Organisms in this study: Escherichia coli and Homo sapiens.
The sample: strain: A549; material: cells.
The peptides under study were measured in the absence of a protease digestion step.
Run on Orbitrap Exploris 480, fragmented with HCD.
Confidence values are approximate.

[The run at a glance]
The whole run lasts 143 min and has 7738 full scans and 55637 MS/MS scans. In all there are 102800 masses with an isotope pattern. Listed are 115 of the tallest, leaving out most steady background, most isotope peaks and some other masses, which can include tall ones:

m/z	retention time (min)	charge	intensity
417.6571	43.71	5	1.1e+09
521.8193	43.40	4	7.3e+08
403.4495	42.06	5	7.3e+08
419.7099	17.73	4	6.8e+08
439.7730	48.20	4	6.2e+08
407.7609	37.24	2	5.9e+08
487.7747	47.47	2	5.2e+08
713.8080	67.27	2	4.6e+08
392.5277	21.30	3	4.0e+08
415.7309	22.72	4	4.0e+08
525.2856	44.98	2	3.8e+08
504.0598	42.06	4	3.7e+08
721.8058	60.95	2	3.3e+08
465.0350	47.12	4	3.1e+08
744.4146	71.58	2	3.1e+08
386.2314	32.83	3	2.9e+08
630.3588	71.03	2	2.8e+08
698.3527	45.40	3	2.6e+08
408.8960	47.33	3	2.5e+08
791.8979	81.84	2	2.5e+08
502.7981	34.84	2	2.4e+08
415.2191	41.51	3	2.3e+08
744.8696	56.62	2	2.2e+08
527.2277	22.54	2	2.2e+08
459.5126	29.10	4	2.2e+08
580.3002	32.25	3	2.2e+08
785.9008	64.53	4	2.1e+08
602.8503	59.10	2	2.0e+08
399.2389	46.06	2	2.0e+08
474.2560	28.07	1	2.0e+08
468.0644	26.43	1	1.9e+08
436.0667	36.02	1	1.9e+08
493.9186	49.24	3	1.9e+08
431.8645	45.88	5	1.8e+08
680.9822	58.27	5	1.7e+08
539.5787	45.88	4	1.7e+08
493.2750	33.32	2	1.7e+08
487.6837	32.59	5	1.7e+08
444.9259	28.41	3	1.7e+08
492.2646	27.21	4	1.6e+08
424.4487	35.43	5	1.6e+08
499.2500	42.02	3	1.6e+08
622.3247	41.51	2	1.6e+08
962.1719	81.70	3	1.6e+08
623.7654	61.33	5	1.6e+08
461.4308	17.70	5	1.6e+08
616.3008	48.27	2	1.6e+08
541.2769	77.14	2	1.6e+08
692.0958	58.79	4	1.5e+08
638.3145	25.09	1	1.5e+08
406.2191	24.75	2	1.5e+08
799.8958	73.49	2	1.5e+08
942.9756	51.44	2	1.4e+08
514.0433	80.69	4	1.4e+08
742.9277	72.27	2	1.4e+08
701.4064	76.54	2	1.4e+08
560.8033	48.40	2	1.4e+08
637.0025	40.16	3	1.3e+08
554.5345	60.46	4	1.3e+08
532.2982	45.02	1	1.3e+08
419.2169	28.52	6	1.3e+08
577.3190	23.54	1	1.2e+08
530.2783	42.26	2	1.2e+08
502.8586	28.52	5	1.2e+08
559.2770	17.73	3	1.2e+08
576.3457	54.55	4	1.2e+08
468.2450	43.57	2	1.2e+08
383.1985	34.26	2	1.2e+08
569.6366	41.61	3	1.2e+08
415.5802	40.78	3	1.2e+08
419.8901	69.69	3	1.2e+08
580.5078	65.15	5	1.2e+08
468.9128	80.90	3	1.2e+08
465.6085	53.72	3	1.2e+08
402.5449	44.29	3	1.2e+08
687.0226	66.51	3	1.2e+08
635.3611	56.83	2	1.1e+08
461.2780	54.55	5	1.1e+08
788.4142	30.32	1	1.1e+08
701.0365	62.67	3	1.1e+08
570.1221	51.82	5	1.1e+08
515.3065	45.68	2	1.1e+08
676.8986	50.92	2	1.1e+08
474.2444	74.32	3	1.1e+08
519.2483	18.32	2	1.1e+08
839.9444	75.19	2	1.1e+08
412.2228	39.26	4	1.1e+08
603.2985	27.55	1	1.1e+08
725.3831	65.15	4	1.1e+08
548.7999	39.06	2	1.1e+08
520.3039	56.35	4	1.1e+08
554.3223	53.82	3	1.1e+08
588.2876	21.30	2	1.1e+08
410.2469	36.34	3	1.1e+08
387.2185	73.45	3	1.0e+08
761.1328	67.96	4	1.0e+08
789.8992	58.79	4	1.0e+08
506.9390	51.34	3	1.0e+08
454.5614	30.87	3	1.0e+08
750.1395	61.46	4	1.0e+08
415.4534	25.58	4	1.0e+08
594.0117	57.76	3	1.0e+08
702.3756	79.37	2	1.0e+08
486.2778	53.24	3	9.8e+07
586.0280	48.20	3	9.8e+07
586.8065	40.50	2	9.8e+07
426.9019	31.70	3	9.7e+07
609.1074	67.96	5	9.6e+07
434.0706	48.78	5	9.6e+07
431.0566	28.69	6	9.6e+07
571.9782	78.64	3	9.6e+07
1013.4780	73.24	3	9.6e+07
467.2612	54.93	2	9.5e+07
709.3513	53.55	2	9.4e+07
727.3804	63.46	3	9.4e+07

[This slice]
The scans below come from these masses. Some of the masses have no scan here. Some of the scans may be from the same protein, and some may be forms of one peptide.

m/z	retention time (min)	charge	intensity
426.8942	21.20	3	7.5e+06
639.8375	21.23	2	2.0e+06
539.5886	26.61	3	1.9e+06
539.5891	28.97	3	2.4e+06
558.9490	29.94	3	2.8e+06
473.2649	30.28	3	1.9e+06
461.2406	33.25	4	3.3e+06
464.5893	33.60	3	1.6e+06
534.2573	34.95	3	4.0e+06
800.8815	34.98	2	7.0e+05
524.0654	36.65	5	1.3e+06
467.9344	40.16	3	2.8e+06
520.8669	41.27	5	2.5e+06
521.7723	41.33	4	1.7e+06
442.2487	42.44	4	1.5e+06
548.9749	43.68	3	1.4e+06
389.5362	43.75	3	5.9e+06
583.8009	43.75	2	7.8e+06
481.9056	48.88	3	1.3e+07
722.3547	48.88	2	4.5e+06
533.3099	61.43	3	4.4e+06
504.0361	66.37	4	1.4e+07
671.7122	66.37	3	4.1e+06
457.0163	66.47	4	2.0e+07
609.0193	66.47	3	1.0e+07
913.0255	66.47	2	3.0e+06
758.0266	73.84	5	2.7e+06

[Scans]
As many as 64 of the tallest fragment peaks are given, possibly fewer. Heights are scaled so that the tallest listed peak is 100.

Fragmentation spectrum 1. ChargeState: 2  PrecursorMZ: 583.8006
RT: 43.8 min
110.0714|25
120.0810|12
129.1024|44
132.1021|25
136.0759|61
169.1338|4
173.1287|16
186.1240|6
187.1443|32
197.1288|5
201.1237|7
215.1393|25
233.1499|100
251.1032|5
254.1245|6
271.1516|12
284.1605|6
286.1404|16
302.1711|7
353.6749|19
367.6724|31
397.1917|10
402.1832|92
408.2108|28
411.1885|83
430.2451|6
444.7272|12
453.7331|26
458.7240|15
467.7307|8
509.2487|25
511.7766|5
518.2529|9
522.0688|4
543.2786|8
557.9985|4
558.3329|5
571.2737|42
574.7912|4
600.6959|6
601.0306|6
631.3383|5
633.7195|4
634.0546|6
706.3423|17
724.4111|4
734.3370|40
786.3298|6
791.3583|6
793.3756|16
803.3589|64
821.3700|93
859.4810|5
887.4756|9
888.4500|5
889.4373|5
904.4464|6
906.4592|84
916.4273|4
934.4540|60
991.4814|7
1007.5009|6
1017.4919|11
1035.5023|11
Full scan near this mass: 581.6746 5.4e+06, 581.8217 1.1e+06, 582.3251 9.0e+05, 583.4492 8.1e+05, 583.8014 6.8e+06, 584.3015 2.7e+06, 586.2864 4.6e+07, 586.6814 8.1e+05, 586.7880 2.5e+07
ID: NRHYYSITI (secure)
Source protein: 26S proteasome non-ATPase regulatory subunit 14 (PSMD14, O00487)
Interpreted peaks:
ion	m/z
imm. H	110.0714
y1	132.1021
imm. Y	136.0759
int(SI-CO)	173.1287
int(SI)	201.1237
y2-H2O	215.1393
y2	233.1499
int(YS)	251.1032
b2-NH3	254.1245
b2	271.1516
int(SIT-H2O)	284.1605
b4(2+)	286.1404
int(SIT)	302.1711
b5(2+)	367.6724
b6-H2O(2+)	402.1832
b3	408.2108
b6(2+)	411.1885
b7-H2O(2+)	458.7240
b7(2+)	467.7307
b8-H2O(2+)	509.2487
b8(2+)	518.2529
a4	543.2786
b4	571.2737
parent-H2O(2+)	574.7912
a5	706.3423
b5	734.3370
a6	793.3756
b6-H2O	803.3589
b6	821.3700
a7	906.4592
b7	934.4540
a8	1007.5009
b8-H2O	1017.4919
b8	1035.5023

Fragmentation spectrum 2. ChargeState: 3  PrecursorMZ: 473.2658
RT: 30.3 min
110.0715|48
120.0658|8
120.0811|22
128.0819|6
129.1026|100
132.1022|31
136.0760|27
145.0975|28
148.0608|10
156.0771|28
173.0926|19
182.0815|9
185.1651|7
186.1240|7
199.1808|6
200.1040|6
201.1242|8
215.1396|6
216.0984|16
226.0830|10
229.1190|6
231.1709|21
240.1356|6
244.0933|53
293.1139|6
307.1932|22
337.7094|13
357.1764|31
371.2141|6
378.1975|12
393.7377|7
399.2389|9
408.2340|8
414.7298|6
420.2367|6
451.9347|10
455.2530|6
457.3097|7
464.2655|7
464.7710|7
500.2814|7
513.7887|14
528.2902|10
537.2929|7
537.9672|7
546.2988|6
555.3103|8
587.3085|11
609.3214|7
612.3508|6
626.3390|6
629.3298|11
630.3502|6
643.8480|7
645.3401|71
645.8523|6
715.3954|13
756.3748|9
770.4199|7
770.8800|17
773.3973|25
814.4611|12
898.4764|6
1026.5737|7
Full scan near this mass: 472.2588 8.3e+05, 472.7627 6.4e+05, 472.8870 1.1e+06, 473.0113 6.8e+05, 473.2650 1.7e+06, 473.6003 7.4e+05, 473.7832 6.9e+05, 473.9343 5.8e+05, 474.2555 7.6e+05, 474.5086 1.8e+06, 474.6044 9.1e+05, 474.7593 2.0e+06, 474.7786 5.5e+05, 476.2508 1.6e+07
ID: RKNELEQKM[Oxidation]LL (probable)
Source protein: 26S proteasome non-ATPase regulatory subunit 14 (PSMD14, O00487)
Interpreted peaks:
ion	m/z
y1	132.1022
parent-CH4SO(3+)	451.9347
b8(2+)	513.7887
b4	528.2902
b9(2+)	587.3085
b10(2+)	643.8480
b6	770.4199
b7	898.4764
b8	1026.5737

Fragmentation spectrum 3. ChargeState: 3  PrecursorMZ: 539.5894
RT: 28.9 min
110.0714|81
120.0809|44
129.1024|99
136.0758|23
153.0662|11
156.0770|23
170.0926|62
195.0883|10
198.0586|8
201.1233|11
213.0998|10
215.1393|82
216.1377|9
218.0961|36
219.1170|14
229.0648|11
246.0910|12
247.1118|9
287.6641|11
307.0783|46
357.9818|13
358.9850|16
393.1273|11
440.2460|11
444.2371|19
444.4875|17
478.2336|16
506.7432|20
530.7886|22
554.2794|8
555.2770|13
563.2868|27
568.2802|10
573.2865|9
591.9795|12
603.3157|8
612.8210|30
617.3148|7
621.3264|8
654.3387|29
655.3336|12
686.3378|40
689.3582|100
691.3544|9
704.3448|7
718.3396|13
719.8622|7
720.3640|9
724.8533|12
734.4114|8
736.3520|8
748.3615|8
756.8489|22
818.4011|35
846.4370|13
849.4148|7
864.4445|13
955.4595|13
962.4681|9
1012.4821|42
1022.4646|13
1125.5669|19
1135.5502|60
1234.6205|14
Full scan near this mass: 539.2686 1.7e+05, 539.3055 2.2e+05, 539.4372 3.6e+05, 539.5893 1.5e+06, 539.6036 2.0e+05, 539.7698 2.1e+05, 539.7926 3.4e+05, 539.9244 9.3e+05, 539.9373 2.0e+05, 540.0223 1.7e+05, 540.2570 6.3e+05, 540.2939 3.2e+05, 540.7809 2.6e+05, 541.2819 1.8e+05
ID: NMM[Oxidation]VLGHEPRQTTS (secure)
Source protein: 26S proteasome non-ATPase regulatory subunit 14 (PSMD14, O00487)
Interpreted peaks:
ion	m/z
imm. H	110.0714
a2	218.0961
b2-NH3	229.0648
b2	246.0910
b3	393.1273
y8(2+)	478.2336
y9(2+)	506.7432
y10-H2O(2+)	554.2794
y10(2+)	563.2868
y11(2+)	612.8210
y12-CH4SO(2+)	654.3387
y12(2+)	686.3378
y6	689.3582
y7	818.4011
y8	955.4595
y9	1012.4821
y10	1125.5669

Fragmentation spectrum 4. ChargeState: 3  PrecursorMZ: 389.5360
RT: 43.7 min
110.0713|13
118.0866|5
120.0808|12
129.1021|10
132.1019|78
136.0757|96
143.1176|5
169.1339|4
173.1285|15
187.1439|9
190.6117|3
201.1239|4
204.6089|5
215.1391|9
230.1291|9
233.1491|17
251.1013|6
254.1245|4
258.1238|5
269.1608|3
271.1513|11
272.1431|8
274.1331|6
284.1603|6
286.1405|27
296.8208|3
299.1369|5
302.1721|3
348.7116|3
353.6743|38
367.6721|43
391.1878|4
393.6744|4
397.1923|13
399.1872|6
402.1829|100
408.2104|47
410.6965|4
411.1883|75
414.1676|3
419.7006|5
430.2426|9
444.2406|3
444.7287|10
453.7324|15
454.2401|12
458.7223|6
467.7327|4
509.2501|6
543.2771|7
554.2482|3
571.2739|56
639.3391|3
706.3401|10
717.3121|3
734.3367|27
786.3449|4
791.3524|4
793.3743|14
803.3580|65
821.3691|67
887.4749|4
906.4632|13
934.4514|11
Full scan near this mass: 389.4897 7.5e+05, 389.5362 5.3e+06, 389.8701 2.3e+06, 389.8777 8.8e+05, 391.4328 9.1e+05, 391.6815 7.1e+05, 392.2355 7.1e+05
The same neutral mass as scan 1, at another charge and at about the same time. Recurring here: that scan's b5, b5(2+), b6, b6(2+), b7, b7(2+), y1 and y2.
ID: NRHYYSITI (secure)
Source protein: 26S proteasome non-ATPase regulatory subunit 14 (PSMD14, O00487)
Interpreted peaks:
ion	m/z
imm. H	110.0713
y1	132.1019
imm. Y	136.0757
int(SI-CO)	173.1285
int(SI)	201.1239
b3(2+)	204.6089
y2-H2O	215.1391
y2	233.1491
int(YS)	251.1013
b2-NH3	254.1245
b2	271.1513
int(SIT-H2O)	284.1603
b4(2+)	286.1405
int(SIT)	302.1721
b5(2+)	367.6721
b3-NH3	391.1878
b6-H2O(2+)	402.1829
b3	408.2104
b6(2+)	411.1883
int(YYS)	414.1676
b7-H2O(2+)	458.7223
b7(2+)	467.7327
b8-H2O(2+)	509.2501
a4	543.2771
b4-NH3	554.2482
b4	571.2739
a5	706.3401
b5-NH3	717.3121
b5	734.3367
a6	793.3743
b6-H2O	803.3580
b6	821.3691
a7	906.4632
b7	934.4514

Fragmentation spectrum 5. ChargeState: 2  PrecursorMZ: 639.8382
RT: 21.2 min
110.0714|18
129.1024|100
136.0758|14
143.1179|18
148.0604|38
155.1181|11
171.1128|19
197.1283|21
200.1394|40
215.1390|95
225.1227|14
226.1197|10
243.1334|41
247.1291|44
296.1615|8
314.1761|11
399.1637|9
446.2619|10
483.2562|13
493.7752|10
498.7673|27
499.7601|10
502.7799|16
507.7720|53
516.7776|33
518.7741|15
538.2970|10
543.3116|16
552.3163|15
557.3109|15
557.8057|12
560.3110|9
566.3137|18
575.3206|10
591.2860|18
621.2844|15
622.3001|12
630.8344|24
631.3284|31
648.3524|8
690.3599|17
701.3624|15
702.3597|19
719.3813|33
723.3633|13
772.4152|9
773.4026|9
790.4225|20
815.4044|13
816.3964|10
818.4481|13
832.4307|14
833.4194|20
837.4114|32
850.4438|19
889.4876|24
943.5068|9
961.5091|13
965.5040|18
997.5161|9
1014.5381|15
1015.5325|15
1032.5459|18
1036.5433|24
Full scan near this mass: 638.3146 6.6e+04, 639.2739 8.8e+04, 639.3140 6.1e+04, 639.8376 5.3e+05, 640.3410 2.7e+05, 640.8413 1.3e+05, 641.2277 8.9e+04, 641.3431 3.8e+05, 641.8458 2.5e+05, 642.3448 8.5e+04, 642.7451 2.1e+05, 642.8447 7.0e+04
ID: ELAKNYNKAVE (secure)
Source protein: 26S proteasome non-ATPase regulatory subunit 14 (PSMD14, O00487)
Interpreted peaks:
ion	m/z
imm. Y	136.0758
int(AV-CO)	143.1179
y1	148.0604
int(AV)	171.1128
int(AK)	200.1394
a2	215.1390
b2-H2O	225.1227
b2	243.1334
y2	247.1291
b3-H2O	296.1615
b3	314.1761
y4	446.2619
y8(2+)	483.2562
b9-H2O(2+)	507.7720
b9(2+)	516.7776
y9(2+)	518.7741
b5-H2O	538.2970
b10-H2O(2+)	557.3109
b10-NH3(2+)	557.8057
y5	560.3110
b10(2+)	566.3137
y10(2+)	575.3206
parent-H2O(2+)	630.8344
parent-NH3(2+)	631.3284
b6-H2O	701.3624
b6	719.3813
y6	723.3633
b7-H2O	815.4044
b7-NH3	816.3964
b7	833.4194
y7	837.4114
b8-H2O	943.5068
b8	961.5091
y8	965.5040
b9-H2O	1014.5381
b9-NH3	1015.5325
b9	1032.5459
y9	1036.5433

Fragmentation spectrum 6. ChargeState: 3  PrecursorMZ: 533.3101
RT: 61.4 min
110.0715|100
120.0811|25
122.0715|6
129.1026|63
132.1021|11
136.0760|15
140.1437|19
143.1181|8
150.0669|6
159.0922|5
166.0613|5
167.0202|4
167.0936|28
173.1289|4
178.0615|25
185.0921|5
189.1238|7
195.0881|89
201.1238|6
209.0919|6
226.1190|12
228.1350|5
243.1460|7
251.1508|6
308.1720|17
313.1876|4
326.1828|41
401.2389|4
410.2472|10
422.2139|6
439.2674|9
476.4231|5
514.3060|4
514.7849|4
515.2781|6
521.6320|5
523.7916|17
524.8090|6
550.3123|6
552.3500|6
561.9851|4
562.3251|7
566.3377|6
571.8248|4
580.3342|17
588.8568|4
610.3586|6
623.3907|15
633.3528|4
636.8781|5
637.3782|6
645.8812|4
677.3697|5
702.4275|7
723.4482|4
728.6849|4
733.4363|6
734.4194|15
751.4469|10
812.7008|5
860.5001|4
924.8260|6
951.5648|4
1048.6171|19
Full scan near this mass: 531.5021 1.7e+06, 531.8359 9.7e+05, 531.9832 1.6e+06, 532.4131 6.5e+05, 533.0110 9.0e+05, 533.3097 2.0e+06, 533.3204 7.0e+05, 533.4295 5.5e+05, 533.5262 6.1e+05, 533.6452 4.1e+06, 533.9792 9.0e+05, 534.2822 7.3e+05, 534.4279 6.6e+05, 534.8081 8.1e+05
ID: GHLNKPSIQALIHGL (secure)
Source protein: 26S proteasome non-ATPase regulatory subunit 14 (PSMD14, O00487)
Interpreted peaks:
ion	m/z
imm. H	110.0715
y1	132.1021
a2	167.0936
int(SI-CO)	173.1289
int(PS)	185.0921
y2	189.1238
b2	195.0881
int(SI)	201.1238
int(LN)	228.1350
int(NK)	243.1460
int(HL)	251.1508
b3	308.1720
int(KPS)	313.1876
y3	326.1828
b4	422.2139
y4	439.2674
y14(3+)	514.3060
b10-H2O(2+)	514.7849
b10-NH3(2+)	515.2781
b10(2+)	523.7916
y10(2+)	524.8090
b5	550.3123
y5	552.3500
b11-NH3(2+)	571.8248
b11(2+)	580.3342
y11(2+)	588.8568
int(PSIQAL)	610.3586
y6	623.3907
b12(2+)	636.8781
b12(2+) isotope	637.3782
y12(2+)	645.8812
y13(2+)	702.4275
y7-NH3	734.4194
y7	751.4469
y9	951.5648
y10	1048.6171

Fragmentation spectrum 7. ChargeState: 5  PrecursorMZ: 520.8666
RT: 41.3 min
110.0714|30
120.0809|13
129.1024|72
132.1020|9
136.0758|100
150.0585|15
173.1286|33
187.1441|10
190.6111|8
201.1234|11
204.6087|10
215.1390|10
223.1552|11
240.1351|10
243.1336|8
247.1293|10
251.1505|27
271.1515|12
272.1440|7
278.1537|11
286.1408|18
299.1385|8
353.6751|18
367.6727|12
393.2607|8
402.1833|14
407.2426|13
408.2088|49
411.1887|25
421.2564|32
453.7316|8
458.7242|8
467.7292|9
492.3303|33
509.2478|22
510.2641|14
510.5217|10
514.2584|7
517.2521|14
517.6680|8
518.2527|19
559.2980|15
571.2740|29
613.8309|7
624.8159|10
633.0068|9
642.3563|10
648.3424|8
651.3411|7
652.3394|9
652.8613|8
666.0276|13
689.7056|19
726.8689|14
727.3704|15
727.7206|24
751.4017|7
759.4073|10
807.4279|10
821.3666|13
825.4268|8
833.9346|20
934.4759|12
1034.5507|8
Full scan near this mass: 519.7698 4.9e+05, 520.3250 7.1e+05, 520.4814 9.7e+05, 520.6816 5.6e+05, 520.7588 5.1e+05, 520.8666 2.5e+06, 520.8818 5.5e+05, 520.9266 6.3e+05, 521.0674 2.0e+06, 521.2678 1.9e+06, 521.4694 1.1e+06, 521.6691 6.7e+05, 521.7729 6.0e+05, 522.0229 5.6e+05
Compared with scan 1, this peptide measures about 1433.71 Da heavier. Shared peaks include that scan's b3, b4, b4(2+), b5(2+), b6, b6(2+), b7(2+) and b8(2+).
ID: NRHYYSITINYRKNELEQKM (secure)
Source protein: 26S proteasome non-ATPase regulatory subunit 14 (PSMD14, O00487)
Interpreted peaks:
ion	m/z
imm. H	110.0714
imm. Y	136.0758
y1	150.0585
int(SI-CO)	173.1286
int(IT-CO)	187.1441
int(SI)	201.1234
b3(2+)	204.6087
int(IT)	215.1390
int(EL)	243.1336
b2	271.1515
y2	278.1537
b4(2+)	286.1408
b5(2+)	367.6727
b6-H2O(2+)	402.1833
b3	408.2088
b6(2+)	411.1887
b7-H2O(2+)	458.7242
b7(2+)	467.7292
b8-H2O(2+)	509.2478
y8(2+)	510.2641
b8(2+)	518.2527
b4	571.2740
y5	648.3424
y11(2+)	726.8689
y11(2+) isotope	727.3704
b6	821.3666
y13-NH3(2+)	825.4268
y13(2+)	833.9346

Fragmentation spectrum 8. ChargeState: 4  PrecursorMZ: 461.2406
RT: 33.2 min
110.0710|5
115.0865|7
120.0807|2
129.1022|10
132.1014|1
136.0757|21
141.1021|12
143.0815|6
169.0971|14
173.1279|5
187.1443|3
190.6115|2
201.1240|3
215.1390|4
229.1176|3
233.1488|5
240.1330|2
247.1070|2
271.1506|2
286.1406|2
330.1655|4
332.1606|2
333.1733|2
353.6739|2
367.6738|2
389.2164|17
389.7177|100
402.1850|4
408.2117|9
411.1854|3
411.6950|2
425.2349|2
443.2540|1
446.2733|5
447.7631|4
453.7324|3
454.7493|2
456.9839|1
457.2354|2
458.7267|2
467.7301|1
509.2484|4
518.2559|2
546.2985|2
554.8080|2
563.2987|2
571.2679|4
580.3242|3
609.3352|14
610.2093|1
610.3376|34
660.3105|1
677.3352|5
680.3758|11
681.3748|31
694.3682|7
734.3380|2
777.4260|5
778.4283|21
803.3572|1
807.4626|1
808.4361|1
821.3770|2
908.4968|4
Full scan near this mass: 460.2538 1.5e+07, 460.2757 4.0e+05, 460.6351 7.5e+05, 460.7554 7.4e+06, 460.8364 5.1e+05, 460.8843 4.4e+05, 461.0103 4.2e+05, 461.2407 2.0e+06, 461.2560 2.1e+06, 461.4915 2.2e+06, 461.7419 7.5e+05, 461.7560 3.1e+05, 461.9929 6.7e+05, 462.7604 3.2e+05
Relative to scan 1, this peptide measures about 675.35 Da heavier. Recurring here: that scan's b4, b4(2+), b5, b5(2+), b6, b6(2+), b7(2+) and b8(2+). Moved by the same mass: scan 1's y1 to 807.4626 (y6 here), y2 to 908.4968 (y7 here).
ID: NRHYYSITINYRKN (secure)
Source protein: 26S proteasome non-ATPase regulatory subunit 14 (PSMD14, O00487)
Interpreted peaks:
ion	m/z
imm. H	110.0710
imm. Y	136.0757
b2	271.1506
b4(2+)	286.1406
b5(2+)	367.6738
b6-H2O(2+)	402.1850
b3	408.2117
b6(2+)	411.1854
y7(2+)	454.7493
parent-NH3(4+)	456.9839
parent-NH3(4+) isotope	457.2354
b7-H2O(2+)	458.7267
b7(2+)	467.7301
b8-H2O(2+)	509.2484
b8(2+)	518.2559
y9-NH3(2+)	546.2985
y9(2+)	554.8080
y4-NH3	563.2987
b4	571.2679
y4	580.3242
y5-NH3	677.3352
y5	694.3682
b5	734.3380
b6-H2O	803.3572
y6	807.4626
b6	821.3770
y7	908.4968

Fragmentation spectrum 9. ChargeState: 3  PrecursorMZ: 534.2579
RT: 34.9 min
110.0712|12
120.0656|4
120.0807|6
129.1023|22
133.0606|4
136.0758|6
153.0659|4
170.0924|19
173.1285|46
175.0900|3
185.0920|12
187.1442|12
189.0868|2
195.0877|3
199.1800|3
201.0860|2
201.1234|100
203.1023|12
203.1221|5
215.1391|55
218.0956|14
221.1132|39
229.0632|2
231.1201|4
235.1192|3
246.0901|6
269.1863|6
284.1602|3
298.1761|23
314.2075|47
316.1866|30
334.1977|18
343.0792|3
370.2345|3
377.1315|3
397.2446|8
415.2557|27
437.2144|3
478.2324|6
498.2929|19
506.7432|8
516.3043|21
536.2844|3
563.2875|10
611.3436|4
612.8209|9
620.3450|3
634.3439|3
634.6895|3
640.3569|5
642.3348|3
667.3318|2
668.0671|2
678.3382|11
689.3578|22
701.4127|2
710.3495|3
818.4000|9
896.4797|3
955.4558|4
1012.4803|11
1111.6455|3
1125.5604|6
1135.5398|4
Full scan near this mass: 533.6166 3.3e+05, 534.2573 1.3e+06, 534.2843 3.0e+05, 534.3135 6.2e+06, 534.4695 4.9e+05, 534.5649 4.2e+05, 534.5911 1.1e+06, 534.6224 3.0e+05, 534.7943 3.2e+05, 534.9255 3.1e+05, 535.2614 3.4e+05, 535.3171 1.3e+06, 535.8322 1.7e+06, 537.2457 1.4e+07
Against scan 3, the neutral mass is about 15.99 Da lighter. Shared peaks include scan 3's y7, y8, y8(2+), y9, y9(2+), y10, y10(2+) and y11(2+). Moved by the same mass, divided by the ion's charge: scan 3's b3 to 377.1315, y12(2+) to 678.3382.
ID: NMMVLGHEPRQTTS (secure)
Source protein: 26S proteasome non-ATPase regulatory subunit 14 (PSMD14, O00487)
Interpreted peaks:
ion	m/z
imm. H	110.0712
y2-H2O	189.0868
a2	218.0956
b2-NH3	229.0632
b2	246.0901
b3	377.1315
y8(2+)	478.2324
y9(2+)	506.7432
y10(2+)	563.2875
y11(2+)	612.8209
y12(2+)	678.3382
y6	689.3578
y7	818.4000
y8	955.4558
y9	1012.4803
y10	1125.5604

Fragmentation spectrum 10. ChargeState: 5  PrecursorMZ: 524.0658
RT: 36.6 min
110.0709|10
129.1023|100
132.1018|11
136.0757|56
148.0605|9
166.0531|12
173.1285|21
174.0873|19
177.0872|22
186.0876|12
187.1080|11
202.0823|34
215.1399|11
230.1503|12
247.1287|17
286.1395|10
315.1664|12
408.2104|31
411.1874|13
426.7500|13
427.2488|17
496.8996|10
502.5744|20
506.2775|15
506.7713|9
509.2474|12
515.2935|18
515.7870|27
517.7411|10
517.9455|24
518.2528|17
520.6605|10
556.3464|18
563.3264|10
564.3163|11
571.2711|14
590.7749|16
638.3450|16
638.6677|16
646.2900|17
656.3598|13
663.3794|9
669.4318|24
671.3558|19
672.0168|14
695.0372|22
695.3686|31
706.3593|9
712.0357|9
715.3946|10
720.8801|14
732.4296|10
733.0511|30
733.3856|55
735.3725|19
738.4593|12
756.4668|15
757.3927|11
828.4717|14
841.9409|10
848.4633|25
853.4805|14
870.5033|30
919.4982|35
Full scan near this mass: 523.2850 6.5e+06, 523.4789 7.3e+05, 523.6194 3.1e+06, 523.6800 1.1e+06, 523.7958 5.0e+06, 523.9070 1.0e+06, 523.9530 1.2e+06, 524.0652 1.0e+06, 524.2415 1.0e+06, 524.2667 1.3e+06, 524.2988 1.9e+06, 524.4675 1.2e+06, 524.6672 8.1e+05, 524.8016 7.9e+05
Relative to scan 7, the neutral mass is about 16.00 Da heavier. The peaks in common include scan 7's b3, b4, b4(2+), b6(2+) and b8(2+). Shifted by that mass: that scan's y1 to 166.0531.
ID: NRHYYSITINYRKNELEQKM[Oxidation] (probable)
Source protein: 26S proteasome non-ATPase regulatory subunit 14 (PSMD14, O00487)
Interpreted peaks:
ion	m/z
imm. H	110.0709
imm. Y	136.0757
y1	166.0531
y2-CH4SO	230.1503
b4(2+)	286.1395
b3	408.2104
b6(2+)	411.1874
b8-H2O(2+)	509.2474
b8(2+)	518.2528
parent-NH3(5+)	520.6605
b4	571.2711

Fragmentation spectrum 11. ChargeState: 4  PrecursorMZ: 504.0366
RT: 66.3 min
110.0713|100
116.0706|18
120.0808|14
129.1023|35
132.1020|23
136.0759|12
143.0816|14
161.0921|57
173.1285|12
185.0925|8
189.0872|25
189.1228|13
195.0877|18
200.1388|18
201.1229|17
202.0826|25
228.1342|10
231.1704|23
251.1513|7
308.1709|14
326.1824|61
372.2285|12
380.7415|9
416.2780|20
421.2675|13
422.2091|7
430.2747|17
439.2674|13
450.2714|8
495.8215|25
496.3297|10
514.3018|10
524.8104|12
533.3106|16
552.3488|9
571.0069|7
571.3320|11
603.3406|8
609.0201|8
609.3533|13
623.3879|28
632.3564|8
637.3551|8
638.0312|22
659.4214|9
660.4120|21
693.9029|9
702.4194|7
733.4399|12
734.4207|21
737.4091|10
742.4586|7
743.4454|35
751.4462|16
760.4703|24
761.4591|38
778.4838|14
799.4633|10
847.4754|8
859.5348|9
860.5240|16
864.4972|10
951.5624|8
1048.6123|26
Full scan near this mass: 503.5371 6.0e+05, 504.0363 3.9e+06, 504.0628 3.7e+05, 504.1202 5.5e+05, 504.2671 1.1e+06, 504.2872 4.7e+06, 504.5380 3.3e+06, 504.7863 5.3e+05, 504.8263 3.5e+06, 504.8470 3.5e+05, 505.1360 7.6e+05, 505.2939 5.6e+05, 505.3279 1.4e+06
Compared with scan 6, this peptide measures about 415.21 Da heavier. Shared peaks include scan 6's y5, y6, y7, y9, y10, y10(2+), y13(2+) and y14(3+).
ID: TSNLGHLNKPSIQALIHGL (secure)
Source protein: 26S proteasome non-ATPase regulatory subunit 14 (PSMD14, O00487)
Interpreted peaks:
ion	m/z
imm. H	110.0713
y1	132.1020
a2	161.0921
int(SI-CO)	173.1285
int(PS)	185.0925
b2	189.0872
y2	189.1228
int(GH)	195.0877
int(NL-CO)	200.1388
int(SI)	201.1229
int(SN)	202.0826
int(NL)	228.1342
int(HL)	251.1513
y3-H2O	308.1709
y3	326.1824
y4	439.2674
y14(3+)	514.3018
y10(2+)	524.8104
y15(3+)	533.3106
y5	552.3488
y16(3+)	571.0069
y17(3+)	609.0201
y17(3+) isotope	609.3533
y6	623.3879
y18(3+)	638.0312
y13-NH3(2+)	693.9029
y13(2+)	702.4194
y7-NH3	734.4207
y7	751.4462
y15(2+)	799.4633
y9	951.5624
y10	1048.6123

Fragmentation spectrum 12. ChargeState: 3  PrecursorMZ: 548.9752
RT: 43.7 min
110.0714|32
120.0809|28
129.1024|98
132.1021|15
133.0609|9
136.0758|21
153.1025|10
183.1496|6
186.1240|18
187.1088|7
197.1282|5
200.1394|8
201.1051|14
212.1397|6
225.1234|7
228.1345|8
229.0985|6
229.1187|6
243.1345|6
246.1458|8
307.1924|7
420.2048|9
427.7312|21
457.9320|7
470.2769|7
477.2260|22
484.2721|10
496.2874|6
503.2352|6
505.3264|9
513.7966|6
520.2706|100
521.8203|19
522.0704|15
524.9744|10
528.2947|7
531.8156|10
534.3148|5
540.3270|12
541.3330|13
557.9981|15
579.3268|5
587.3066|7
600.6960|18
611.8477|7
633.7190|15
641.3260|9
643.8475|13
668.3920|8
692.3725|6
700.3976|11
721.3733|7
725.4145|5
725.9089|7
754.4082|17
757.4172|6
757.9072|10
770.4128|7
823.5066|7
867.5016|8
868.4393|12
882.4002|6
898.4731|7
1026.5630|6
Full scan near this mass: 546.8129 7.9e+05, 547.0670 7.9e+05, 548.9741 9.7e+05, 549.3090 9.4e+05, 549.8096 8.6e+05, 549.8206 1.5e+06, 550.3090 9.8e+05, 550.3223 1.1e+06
Against scan 2, the neutral mass is about 227.13 Da heavier. The peaks in common include scan 2's b4, b6, b7, b8, b8(2+), b9(2+), b10(2+) and y1.
ID: RKNELEQKM[Oxidation]LLNL (probable)
Source protein: 26S proteasome non-ATPase regulatory subunit 14 (PSMD14, O00487)
Interpreted peaks:
ion	m/z
y1	132.1021
y2-H2O	228.1345
y2-NH3	229.1187
y2	246.1458
b8(2+)	513.7966
b4	528.2947
b9(2+)	587.3066
b10(2+)	643.8475
b11(2+)	700.3976
b12(2+)	757.4172
b6	770.4128
b7	898.4731
b8	1026.5630

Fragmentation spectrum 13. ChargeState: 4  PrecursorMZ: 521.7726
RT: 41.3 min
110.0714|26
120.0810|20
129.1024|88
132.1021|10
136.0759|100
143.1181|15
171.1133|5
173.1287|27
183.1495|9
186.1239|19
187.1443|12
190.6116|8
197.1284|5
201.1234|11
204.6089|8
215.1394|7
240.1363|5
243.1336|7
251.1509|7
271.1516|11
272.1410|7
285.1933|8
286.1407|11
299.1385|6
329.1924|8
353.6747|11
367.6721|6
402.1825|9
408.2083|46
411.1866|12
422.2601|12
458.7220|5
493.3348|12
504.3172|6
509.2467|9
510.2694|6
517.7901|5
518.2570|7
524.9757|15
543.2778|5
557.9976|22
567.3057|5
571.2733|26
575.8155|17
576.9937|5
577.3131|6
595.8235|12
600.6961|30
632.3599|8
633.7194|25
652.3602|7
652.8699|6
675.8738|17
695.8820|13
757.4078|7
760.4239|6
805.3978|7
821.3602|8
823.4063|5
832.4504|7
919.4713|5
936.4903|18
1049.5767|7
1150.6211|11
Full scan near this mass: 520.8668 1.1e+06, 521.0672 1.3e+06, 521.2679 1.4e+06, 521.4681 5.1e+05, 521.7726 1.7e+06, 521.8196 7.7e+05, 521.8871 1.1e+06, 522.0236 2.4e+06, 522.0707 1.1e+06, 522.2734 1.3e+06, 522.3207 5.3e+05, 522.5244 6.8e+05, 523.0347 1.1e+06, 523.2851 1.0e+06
Relative to scan 8, the neutral mass is about 242.13 Da heavier. Recurring here: scan 8's b2, b3, b4, b4(2+), b5(2+), b6(2+) and b8(2+). Shifted by that mass, divided by the ion's charge: that scan's y5 to 936.4903 (y7 here), y6 to 1049.5767 (y8 here), y7 to 1150.6211 (y9 here), y7(2+) to 575.8155 (y9(2+) here), y9(2+) to 675.8738 (y11(2+) here).
ID: NRHYYSITINYRKNEL (secure)
Source protein: 26S proteasome non-ATPase regulatory subunit 14 (PSMD14, O00487)
Interpreted peaks:
ion	m/z
imm. H	110.0714
y1	132.1021
imm. Y	136.0759
int(SI-CO)	173.1287
int(IT-CO)	187.1443
int(IT-H2O)	197.1284
int(SI)	201.1234
b3(2+)	204.6089
int(IT)	215.1394
y2-H2O	243.1336
b2	271.1516
b4(2+)	286.1407
b5(2+)	367.6721
b6-H2O(2+)	402.1825
b3	408.2083
b6(2+)	411.1866
b7-H2O(2+)	458.7220
b8-H2O(2+)	509.2467
b8(2+)	518.2570
a4	543.2778
y9-NH3(2+)	567.3057
b4	571.2733
y9(2+)	575.8155
y10(2+)	632.3599
y11(2+)	675.8738
y12(2+)	757.4078
y7-NH3	919.4713
y7	936.4903
y8	1049.5767
y9	1150.6211

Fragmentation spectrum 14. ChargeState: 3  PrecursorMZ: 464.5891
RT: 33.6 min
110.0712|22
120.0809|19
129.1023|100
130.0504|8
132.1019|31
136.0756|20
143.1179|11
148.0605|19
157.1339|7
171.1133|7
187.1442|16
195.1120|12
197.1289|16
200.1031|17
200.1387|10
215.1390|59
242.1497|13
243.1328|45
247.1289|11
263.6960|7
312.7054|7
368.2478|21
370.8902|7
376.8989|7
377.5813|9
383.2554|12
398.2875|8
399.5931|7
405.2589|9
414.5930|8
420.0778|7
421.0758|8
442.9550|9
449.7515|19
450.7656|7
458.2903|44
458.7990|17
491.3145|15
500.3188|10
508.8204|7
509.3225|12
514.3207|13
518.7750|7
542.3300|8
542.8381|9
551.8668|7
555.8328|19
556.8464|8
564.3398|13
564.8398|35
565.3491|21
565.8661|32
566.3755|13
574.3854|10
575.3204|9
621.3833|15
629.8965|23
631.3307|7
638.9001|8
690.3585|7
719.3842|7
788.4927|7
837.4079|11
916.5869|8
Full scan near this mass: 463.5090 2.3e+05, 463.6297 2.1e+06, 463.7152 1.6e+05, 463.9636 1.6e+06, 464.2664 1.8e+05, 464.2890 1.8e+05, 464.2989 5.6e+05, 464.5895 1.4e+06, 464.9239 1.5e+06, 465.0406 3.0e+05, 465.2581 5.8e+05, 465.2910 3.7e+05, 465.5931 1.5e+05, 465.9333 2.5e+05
Against scan 5, the neutral mass is about 113.08 Da heavier. Recurring here: that scan's y1, y2, y7, y9(2+) and y10(2+).
ID: LELAKNYNKAVE (probable)
Source protein: 26S proteasome non-ATPase regulatory subunit 14 (PSMD14, O00487)
Interpreted peaks:
ion	m/z
y1-H2O	130.0504
imm. Y	136.0756
y1	148.0605
a2	215.1390
b2	243.1328
y2	247.1289
y9(2+)	518.7750
y10(2+)	575.3204
y11-NH3(2+)	631.3307
y7	837.4079

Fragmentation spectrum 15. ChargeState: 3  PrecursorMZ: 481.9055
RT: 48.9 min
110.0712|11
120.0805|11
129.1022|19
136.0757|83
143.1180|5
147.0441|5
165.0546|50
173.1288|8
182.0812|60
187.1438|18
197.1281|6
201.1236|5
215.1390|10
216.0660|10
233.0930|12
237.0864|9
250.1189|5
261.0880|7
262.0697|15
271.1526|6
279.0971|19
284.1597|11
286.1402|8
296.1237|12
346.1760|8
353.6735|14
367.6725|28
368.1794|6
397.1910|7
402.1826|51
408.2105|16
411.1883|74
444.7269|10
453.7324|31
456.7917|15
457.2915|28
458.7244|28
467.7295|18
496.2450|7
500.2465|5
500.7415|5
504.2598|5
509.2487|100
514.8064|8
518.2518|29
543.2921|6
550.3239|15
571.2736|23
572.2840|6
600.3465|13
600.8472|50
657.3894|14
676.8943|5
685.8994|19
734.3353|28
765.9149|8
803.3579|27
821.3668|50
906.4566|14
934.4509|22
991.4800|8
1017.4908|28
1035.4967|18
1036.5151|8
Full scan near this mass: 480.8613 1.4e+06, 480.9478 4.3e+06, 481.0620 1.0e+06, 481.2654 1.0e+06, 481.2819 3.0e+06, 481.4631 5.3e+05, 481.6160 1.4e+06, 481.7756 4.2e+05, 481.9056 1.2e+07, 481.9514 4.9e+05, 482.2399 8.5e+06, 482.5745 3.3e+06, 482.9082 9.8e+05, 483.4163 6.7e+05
Compared with scan 1, this peptide measures about 277.11 Da heavier. Recurring here: that scan's b5, b5(2+), b6, b6(2+), b7, b7(2+), b8 and b8(2+).
ID: NRHYYSITINY (secure)
Source protein: 26S proteasome non-ATPase regulatory subunit 14 (PSMD14, O00487)
Interpreted peaks:
ion	m/z
imm. H	110.0712
imm. Y	136.0757
int(SI-CO)	173.1288
y1	182.0812
int(IT-CO)	187.1438
int(IT-H2O)	197.1281
int(SI)	201.1236
int(IT)	215.1390
b2	271.1526
y2-NH3	279.0971
b4(2+)	286.1402
y2	296.1237
b5(2+)	367.6725
b6-H2O(2+)	402.1826
b3	408.2105
b6(2+)	411.1883
b7-H2O(2+)	458.7244
b7(2+)	467.7295
b8-H2O(2+)	509.2487
b8(2+)	518.2518
b4	571.2736
b5	734.3353
b6-H2O	803.3579
b6	821.3668
a7	906.4566
b7	934.4509
b8-H2O	1017.4908
b8	1035.4967

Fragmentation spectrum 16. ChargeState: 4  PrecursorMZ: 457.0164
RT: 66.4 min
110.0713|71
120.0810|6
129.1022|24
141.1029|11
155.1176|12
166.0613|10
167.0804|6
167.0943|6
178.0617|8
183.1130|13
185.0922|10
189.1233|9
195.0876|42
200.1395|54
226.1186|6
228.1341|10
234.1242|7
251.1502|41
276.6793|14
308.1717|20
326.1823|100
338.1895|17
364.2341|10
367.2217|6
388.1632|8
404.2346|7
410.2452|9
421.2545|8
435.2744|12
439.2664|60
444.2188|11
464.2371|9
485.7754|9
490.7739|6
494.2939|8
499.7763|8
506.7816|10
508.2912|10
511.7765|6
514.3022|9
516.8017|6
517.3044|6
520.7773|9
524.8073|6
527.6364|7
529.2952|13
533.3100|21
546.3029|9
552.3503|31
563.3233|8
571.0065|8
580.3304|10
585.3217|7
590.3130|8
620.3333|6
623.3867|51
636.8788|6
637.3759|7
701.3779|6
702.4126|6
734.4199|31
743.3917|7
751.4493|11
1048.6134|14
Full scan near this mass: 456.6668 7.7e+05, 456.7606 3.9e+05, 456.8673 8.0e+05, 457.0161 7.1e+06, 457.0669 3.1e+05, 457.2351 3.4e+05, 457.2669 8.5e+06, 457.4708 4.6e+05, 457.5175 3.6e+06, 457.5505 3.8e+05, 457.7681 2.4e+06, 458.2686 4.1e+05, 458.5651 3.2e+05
Compared with scan 11, this peptide measures about 188.08 Da lighter. Shared peaks include scan 11's y5, y6, y7, y10, y10(2+), y14(3+), y15(3+) and y16(3+).
ID: NLGHLNKPSIQALIHGL (secure)
Source protein: 26S proteasome non-ATPase regulatory subunit 14 (PSMD14, O00487)
Interpreted peaks:
ion	m/z
imm. H	110.0713
int(PS-H2O)	167.0804
int(GH-CO)	167.0943
int(PS)	185.0922
y2	189.1233
int(GH)	195.0876
a2	200.1395
b2	228.1341
int(HL)	251.1502
y5(2+)	276.6793
y3-H2O	308.1717
y3	326.1823
int(LIH)	364.2341
y4-H2O	421.2545
int(ALIH)	435.2744
y4	439.2664
y14(3+)	514.3022
y10(2+)	524.8073
b10-NH3(2+)	529.2952
y15(3+)	533.3100
y5	552.3503
y16(3+)	571.0065
y6	623.3867
y12-H2O(2+)	636.8788
y12-H2O(2+) isotope	637.3759
y7-NH3	734.4199
y7	751.4493
y10	1048.6134

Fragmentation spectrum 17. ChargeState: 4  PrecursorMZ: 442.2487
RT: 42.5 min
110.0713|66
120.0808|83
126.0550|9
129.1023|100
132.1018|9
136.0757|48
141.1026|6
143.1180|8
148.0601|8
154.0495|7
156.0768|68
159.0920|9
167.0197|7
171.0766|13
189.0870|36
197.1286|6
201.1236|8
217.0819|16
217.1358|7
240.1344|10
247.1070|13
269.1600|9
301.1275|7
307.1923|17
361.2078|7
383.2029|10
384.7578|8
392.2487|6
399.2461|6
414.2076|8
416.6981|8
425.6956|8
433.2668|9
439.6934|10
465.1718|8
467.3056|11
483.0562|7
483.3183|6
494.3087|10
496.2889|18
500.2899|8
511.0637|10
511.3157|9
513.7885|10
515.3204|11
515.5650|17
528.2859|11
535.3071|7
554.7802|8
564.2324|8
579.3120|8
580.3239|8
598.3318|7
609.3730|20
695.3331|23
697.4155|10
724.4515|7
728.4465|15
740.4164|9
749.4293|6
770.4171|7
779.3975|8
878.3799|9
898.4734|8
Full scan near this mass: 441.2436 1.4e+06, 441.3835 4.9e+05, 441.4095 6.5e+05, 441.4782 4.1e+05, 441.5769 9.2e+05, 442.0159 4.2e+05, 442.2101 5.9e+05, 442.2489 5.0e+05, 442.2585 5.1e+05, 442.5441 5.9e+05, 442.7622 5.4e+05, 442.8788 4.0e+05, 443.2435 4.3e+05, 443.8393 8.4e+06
Against scan 12, this peptide measures about 121.06 Da heavier. Shared peaks include scan 12's b4, b6, b7 and b8(2+).
ID: RKNELEQKMLLNLH (secure)
Source protein: 26S proteasome non-ATPase regulatory subunit 14 (PSMD14, O00487)
Interpreted peaks:
ion	m/z
imm. H	110.0713
y1	156.0768
y4-NH3(2+)	240.1344
y2	269.1600
y3	383.2029
b3	399.2461
y4	496.2889
b8(2+)	513.7885
b4	528.2859
b9(2+)	579.3120
y5	609.3730
y6	740.4164
b6	770.4171
b7	898.4734

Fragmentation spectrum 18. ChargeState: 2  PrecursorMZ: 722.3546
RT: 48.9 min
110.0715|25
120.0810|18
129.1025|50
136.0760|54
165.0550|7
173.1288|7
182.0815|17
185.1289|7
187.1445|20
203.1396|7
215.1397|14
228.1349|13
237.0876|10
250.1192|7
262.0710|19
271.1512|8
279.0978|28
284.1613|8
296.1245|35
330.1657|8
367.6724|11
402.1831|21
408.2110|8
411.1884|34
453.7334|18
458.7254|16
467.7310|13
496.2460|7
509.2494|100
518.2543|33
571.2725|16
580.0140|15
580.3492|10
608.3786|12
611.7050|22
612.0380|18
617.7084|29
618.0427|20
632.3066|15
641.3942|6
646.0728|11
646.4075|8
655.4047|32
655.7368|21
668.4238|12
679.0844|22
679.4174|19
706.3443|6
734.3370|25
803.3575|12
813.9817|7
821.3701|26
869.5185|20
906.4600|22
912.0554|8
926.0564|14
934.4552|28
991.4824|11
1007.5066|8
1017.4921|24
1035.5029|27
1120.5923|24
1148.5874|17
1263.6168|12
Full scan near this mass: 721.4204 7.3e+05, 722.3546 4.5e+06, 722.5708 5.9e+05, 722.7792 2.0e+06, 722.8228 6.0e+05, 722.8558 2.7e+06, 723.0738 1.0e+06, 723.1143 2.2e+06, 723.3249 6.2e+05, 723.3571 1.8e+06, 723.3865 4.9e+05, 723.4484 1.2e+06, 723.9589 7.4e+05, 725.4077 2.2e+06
The same neutral mass as scan 15, in a different charge state and at about the same time. The peaks in common include that scan's b6, b6(2+), b7, b7(2+), b8, b8(2+), y1 and y2.
ID: NRHYYSITINY (secure)
Source protein: 26S proteasome non-ATPase regulatory subunit 14 (PSMD14, O00487)
Interpreted peaks:
ion	m/z
imm. H	110.0715
imm. Y	136.0760
y1	182.0815
int(IT-CO)	187.1445
int(IT)	215.1397
int(IN)	228.1349
b2	271.1512
y2-NH3	279.0978
y2	296.1245
b5(2+)	367.6724
b6-H2O(2+)	402.1831
b3	408.2110
b6(2+)	411.1884
b7-H2O(2+)	458.7254
b7(2+)	467.7310
b8-H2O(2+)	509.2494
b8(2+)	518.2543
b4	571.2725
a5	706.3443
b5	734.3370
b6-H2O	803.3575
b6	821.3701
a7	906.4600
b7	934.4552
a8	1007.5066
b8-H2O	1017.4921
b8	1035.5029
a9	1120.5923
b9	1148.5874

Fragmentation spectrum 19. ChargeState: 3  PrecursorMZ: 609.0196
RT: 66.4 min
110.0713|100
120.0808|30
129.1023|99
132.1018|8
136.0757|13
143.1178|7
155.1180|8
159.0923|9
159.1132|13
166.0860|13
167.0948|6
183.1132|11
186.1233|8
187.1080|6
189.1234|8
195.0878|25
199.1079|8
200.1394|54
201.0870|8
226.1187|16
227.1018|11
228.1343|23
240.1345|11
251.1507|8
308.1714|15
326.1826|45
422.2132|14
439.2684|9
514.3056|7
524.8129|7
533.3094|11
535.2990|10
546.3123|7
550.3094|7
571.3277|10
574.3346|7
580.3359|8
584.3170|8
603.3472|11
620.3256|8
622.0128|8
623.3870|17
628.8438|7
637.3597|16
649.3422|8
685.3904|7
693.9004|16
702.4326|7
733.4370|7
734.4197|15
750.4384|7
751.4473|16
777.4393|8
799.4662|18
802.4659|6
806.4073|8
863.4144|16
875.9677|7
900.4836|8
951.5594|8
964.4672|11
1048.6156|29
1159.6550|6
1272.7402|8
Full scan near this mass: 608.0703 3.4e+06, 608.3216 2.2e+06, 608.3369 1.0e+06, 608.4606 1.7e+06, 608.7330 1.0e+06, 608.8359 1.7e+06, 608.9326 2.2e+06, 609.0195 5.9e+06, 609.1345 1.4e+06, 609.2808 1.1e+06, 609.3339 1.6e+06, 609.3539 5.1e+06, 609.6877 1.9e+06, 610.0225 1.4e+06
The same neutral mass as scan 16, in a different charge state and at about the same time. Recurring here: scan 16's y3, y4, y6, y7, y10, y10(2+), y14(3+) and y15(3+).
ID: NLGHLNKPSIQALIHGL (secure)
Source protein: 26S proteasome non-ATPase regulatory subunit 14 (PSMD14, O00487)
Interpreted peaks:
ion	m/z
imm. H	110.0713
y1	132.1018
int(GH-CO)	167.0948
y2	189.1234
int(GH)	195.0878
a2	200.1394
b2	228.1343
int(HL)	251.1507
y3-H2O	308.1714
y3	326.1826
b4	422.2132
y4	439.2684
y14(3+)	514.3056
y10(2+)	524.8129
y15(3+)	533.3094
b5	535.2990
parent-NH3(3+)	603.3472
y6	623.3870
b12-NH3(2+)	628.8438
b12(2+)	637.3597
b6	649.3422
b13-NH3(2+)	685.3904
b13(2+)	693.9004
y13(2+)	702.4326
y7-NH3	734.4197
b14(2+)	750.4384
y7	751.4473
b7	777.4393
y15(2+)	799.4662
y9	951.5594
y10	1048.6156
y12-H2O	1272.7402

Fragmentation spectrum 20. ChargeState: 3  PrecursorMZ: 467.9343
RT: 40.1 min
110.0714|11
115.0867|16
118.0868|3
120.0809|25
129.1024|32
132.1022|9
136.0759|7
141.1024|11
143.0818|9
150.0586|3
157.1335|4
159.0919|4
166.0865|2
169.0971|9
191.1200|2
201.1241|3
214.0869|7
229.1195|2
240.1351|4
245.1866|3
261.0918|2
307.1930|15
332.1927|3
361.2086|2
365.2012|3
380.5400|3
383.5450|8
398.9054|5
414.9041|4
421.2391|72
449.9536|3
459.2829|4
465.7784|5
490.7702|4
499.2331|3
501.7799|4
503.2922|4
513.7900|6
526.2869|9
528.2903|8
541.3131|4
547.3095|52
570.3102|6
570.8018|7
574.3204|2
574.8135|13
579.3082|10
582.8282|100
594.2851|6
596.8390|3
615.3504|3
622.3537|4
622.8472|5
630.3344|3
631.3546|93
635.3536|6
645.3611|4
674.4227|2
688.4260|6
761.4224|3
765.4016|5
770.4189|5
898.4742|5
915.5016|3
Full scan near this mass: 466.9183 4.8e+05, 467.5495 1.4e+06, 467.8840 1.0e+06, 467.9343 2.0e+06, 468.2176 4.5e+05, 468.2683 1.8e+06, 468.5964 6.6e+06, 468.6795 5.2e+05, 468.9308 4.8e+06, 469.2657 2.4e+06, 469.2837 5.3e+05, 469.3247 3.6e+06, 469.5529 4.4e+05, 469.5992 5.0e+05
Against scan 2, this peptide measures about 15.99 Da lighter. Shared peaks include that scan's b4, b6, b7, b8(2+) and y1. Shifted by that mass, divided by the ion's charge: that scan's b9(2+) to 579.3082.
ID: RKNELEQKMLL (probable)
Source protein: 26S proteasome non-ATPase regulatory subunit 14 (PSMD14, O00487)
Interpreted peaks:
ion	m/z
y1	132.1022
b3-H2O(2+)	191.1200
y2	245.1866
b8(2+)	513.7900
b4	528.2903
b9-H2O(2+)	570.3102
b9-NH3(2+)	570.8018
b9(2+)	579.3082
y5-NH3	615.3504
y6	761.4224
b6	770.4189
b7	898.4742

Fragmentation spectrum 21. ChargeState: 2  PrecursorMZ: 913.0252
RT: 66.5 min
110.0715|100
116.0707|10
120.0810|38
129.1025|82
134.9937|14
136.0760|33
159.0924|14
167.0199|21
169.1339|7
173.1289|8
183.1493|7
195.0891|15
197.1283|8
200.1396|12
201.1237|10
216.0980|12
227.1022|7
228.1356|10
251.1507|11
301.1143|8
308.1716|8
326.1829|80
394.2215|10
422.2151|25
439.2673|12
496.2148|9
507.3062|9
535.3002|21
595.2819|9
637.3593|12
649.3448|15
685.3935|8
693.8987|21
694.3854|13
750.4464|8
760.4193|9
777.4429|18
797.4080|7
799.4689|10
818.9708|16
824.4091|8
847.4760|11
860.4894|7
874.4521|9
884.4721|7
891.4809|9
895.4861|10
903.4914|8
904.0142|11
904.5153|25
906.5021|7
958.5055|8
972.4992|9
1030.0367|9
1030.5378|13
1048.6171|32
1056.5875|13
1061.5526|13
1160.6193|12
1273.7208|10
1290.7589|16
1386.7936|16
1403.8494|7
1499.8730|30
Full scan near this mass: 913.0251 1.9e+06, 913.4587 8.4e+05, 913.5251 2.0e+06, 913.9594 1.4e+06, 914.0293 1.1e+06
Same neutral mass as scan 16, in a different charge state and at about the same time. The peaks in common include that scan's b2, y3, y4 and y10.
ID: NLGHLNKPSIQALIHGL (secure)
Source protein: 26S proteasome non-ATPase regulatory subunit 14 (PSMD14, O00487)
Interpreted peaks:
ion	m/z
imm. H	110.0715
int(SI-CO)	173.1289
int(GH)	195.0891
a2	200.1396
int(SI)	201.1237
b2	228.1356
int(HL)	251.1507
y3-H2O	308.1716
y3	326.1829
a4	394.2215
b4	422.2151
y4	439.2673
a5	507.3062
b5	535.3002
b12(2+)	637.3593
b6	649.3448
b13-NH3(2+)	685.3935
b13(2+)	693.8987
b14(2+)	750.4464
b7-NH3	760.4193
b7	777.4429
y15(2+)	799.4689
b15(2+)	818.9708
b16(2+)	847.4760
parent-H2O(2+)	904.0142
parent-NH3(2+)	904.5153
y10	1048.6171
b10-H2O	1056.5875
b12	1273.7208
y12	1290.7589
b13	1386.7936
y13	1403.8494
b14	1499.8730

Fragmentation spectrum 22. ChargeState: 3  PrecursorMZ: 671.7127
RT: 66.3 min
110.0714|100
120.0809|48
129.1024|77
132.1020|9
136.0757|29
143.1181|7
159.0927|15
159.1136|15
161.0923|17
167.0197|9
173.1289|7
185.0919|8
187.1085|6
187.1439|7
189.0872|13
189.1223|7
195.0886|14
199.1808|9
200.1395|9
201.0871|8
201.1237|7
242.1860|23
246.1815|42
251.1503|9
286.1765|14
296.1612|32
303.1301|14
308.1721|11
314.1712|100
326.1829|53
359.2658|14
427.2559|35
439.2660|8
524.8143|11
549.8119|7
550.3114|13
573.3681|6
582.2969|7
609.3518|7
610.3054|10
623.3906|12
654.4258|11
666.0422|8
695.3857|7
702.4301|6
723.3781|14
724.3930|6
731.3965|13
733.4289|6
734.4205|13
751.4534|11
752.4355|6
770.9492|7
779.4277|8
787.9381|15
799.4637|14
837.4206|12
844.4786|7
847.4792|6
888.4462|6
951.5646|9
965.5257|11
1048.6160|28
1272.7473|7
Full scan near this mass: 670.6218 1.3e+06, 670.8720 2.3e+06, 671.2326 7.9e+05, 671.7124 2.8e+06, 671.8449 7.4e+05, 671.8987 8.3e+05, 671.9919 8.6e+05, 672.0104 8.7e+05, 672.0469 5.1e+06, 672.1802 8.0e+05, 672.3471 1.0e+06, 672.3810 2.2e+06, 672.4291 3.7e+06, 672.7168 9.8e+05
The same neutral mass as scan 11, in a different charge state and at about the same time. Recurring here: that scan's y4, y6, y7, y9, y10, y10(2+), y13(2+) and y15(2+).
ID: TSNLGHLNKPSIQALIHGL (secure)
Source protein: 26S proteasome non-ATPase regulatory subunit 14 (PSMD14, O00487)
Interpreted peaks:
ion	m/z
imm. H	110.0714
y1	132.1020
a2	161.0923
int(SI-CO)	173.1289
int(PS)	185.0919
b2	189.0872
y2	189.1223
int(GH)	195.0886
int(SI)	201.1237
int(HL)	251.1503
b3	303.1301
y3-H2O	308.1721
y3	326.1829
y4	439.2660
y10(2+)	524.8143
y6	623.3906
parent-NH3(3+)	666.0422
a7	695.3857
y13(2+)	702.4301
b7	723.3781
b14(2+)	731.3965
y7-NH3	734.4205
y7	751.4534
y14(2+)	770.9492
b15-NH3(2+)	779.4277
b15(2+)	787.9381
y15(2+)	799.4637
b8	837.4206
b16(2+)	844.4786
y9	951.5646
b9	965.5257
y10	1048.6160
y12-H2O	1272.7473

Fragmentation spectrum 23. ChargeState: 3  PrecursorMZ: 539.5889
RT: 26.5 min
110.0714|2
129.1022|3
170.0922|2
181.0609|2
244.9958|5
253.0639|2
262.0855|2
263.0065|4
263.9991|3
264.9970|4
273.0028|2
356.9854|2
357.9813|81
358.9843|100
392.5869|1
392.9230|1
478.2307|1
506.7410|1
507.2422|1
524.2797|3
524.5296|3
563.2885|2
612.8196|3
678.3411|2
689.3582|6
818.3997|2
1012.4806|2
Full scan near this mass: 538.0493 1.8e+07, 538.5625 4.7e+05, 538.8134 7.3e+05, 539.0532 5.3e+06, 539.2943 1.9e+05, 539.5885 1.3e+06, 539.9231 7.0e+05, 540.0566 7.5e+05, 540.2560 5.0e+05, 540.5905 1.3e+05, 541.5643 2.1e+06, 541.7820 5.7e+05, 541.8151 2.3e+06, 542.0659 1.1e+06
The same precursor as scan 3, but 2 min earlier. A modification may sit on another residue here, which would move the fragments between the two sites. The peaks in common include scan 3's y6, y7, y8(2+), y9, y9(2+), y10(2+) and y11(2+).
ID: NM[Oxidation]MVLGHEPRQTTS (probable)
Source protein: 26S proteasome non-ATPase regulatory subunit 14 (PSMD14, O00487)
Interpreted peaks:
ion	m/z
imm. H	110.0714
b2	262.0855
y8(2+)	478.2307
y9(2+)	506.7410
y9(2+) isotope	507.2422
y10(2+)	563.2885
y11(2+)	612.8196
y12(2+)	678.3411
y6	689.3582
y7	818.3997
y9	1012.4806

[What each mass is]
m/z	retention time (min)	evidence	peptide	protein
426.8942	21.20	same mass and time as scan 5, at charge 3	ELAKNYNKAVE	PSMD14
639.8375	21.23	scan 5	ELAKNYNKAVE	PSMD14
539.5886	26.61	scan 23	NM[Oxidation]MVLGHEPRQTTS	PSMD14
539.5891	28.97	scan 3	NMM[Oxidation]VLGHEPRQTTS	PSMD14
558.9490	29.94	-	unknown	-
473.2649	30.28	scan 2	RKNELEQKM[Oxidation]LL	PSMD14
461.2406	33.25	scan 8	NRHYYSITINYRKN	PSMD14
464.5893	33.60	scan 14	LELAKNYNKAVE	PSMD14
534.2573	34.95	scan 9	NMMVLGHEPRQTTS	PSMD14
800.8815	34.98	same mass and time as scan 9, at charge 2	NMMVLGHEPRQTTS	PSMD14
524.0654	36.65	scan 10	NRHYYSITINYRKNELEQKM[Oxidation]	PSMD14
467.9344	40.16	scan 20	RKNELEQKMLL	PSMD14
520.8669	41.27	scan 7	NRHYYSITINYRKNELEQKM	PSMD14
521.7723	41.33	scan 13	NRHYYSITINYRKNEL	PSMD14
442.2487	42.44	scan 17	RKNELEQKMLLNLH	PSMD14
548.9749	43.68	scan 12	RKNELEQKM[Oxidation]LLNL	PSMD14
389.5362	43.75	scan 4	NRHYYSITI	PSMD14
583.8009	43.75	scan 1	NRHYYSITI	PSMD14
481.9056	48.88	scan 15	NRHYYSITINY	PSMD14
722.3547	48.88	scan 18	NRHYYSITINY	PSMD14
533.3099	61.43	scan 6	GHLNKPSIQALIHGL	PSMD14
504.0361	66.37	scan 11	TSNLGHLNKPSIQALIHGL	PSMD14
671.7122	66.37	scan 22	TSNLGHLNKPSIQALIHGL	PSMD14
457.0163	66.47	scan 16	NLGHLNKPSIQALIHGL	PSMD14
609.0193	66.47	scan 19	NLGHLNKPSIQALIHGL	PSMD14
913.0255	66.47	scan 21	NLGHLNKPSIQALIHGL	PSMD14
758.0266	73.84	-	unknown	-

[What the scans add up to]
- Scans 1, 2, 3, 4, 5, 6, 7, 8, 9, 10, 11, 12, 13, 14, 15, 16, 17, 18, 19, 20, 21, 22 and 23: 14 peptides of 26S proteasome non-ATPase regulatory subunit 14 (PSMD14, O00487). These scans cover residues 166-221 and 249-260 of its 310 residues.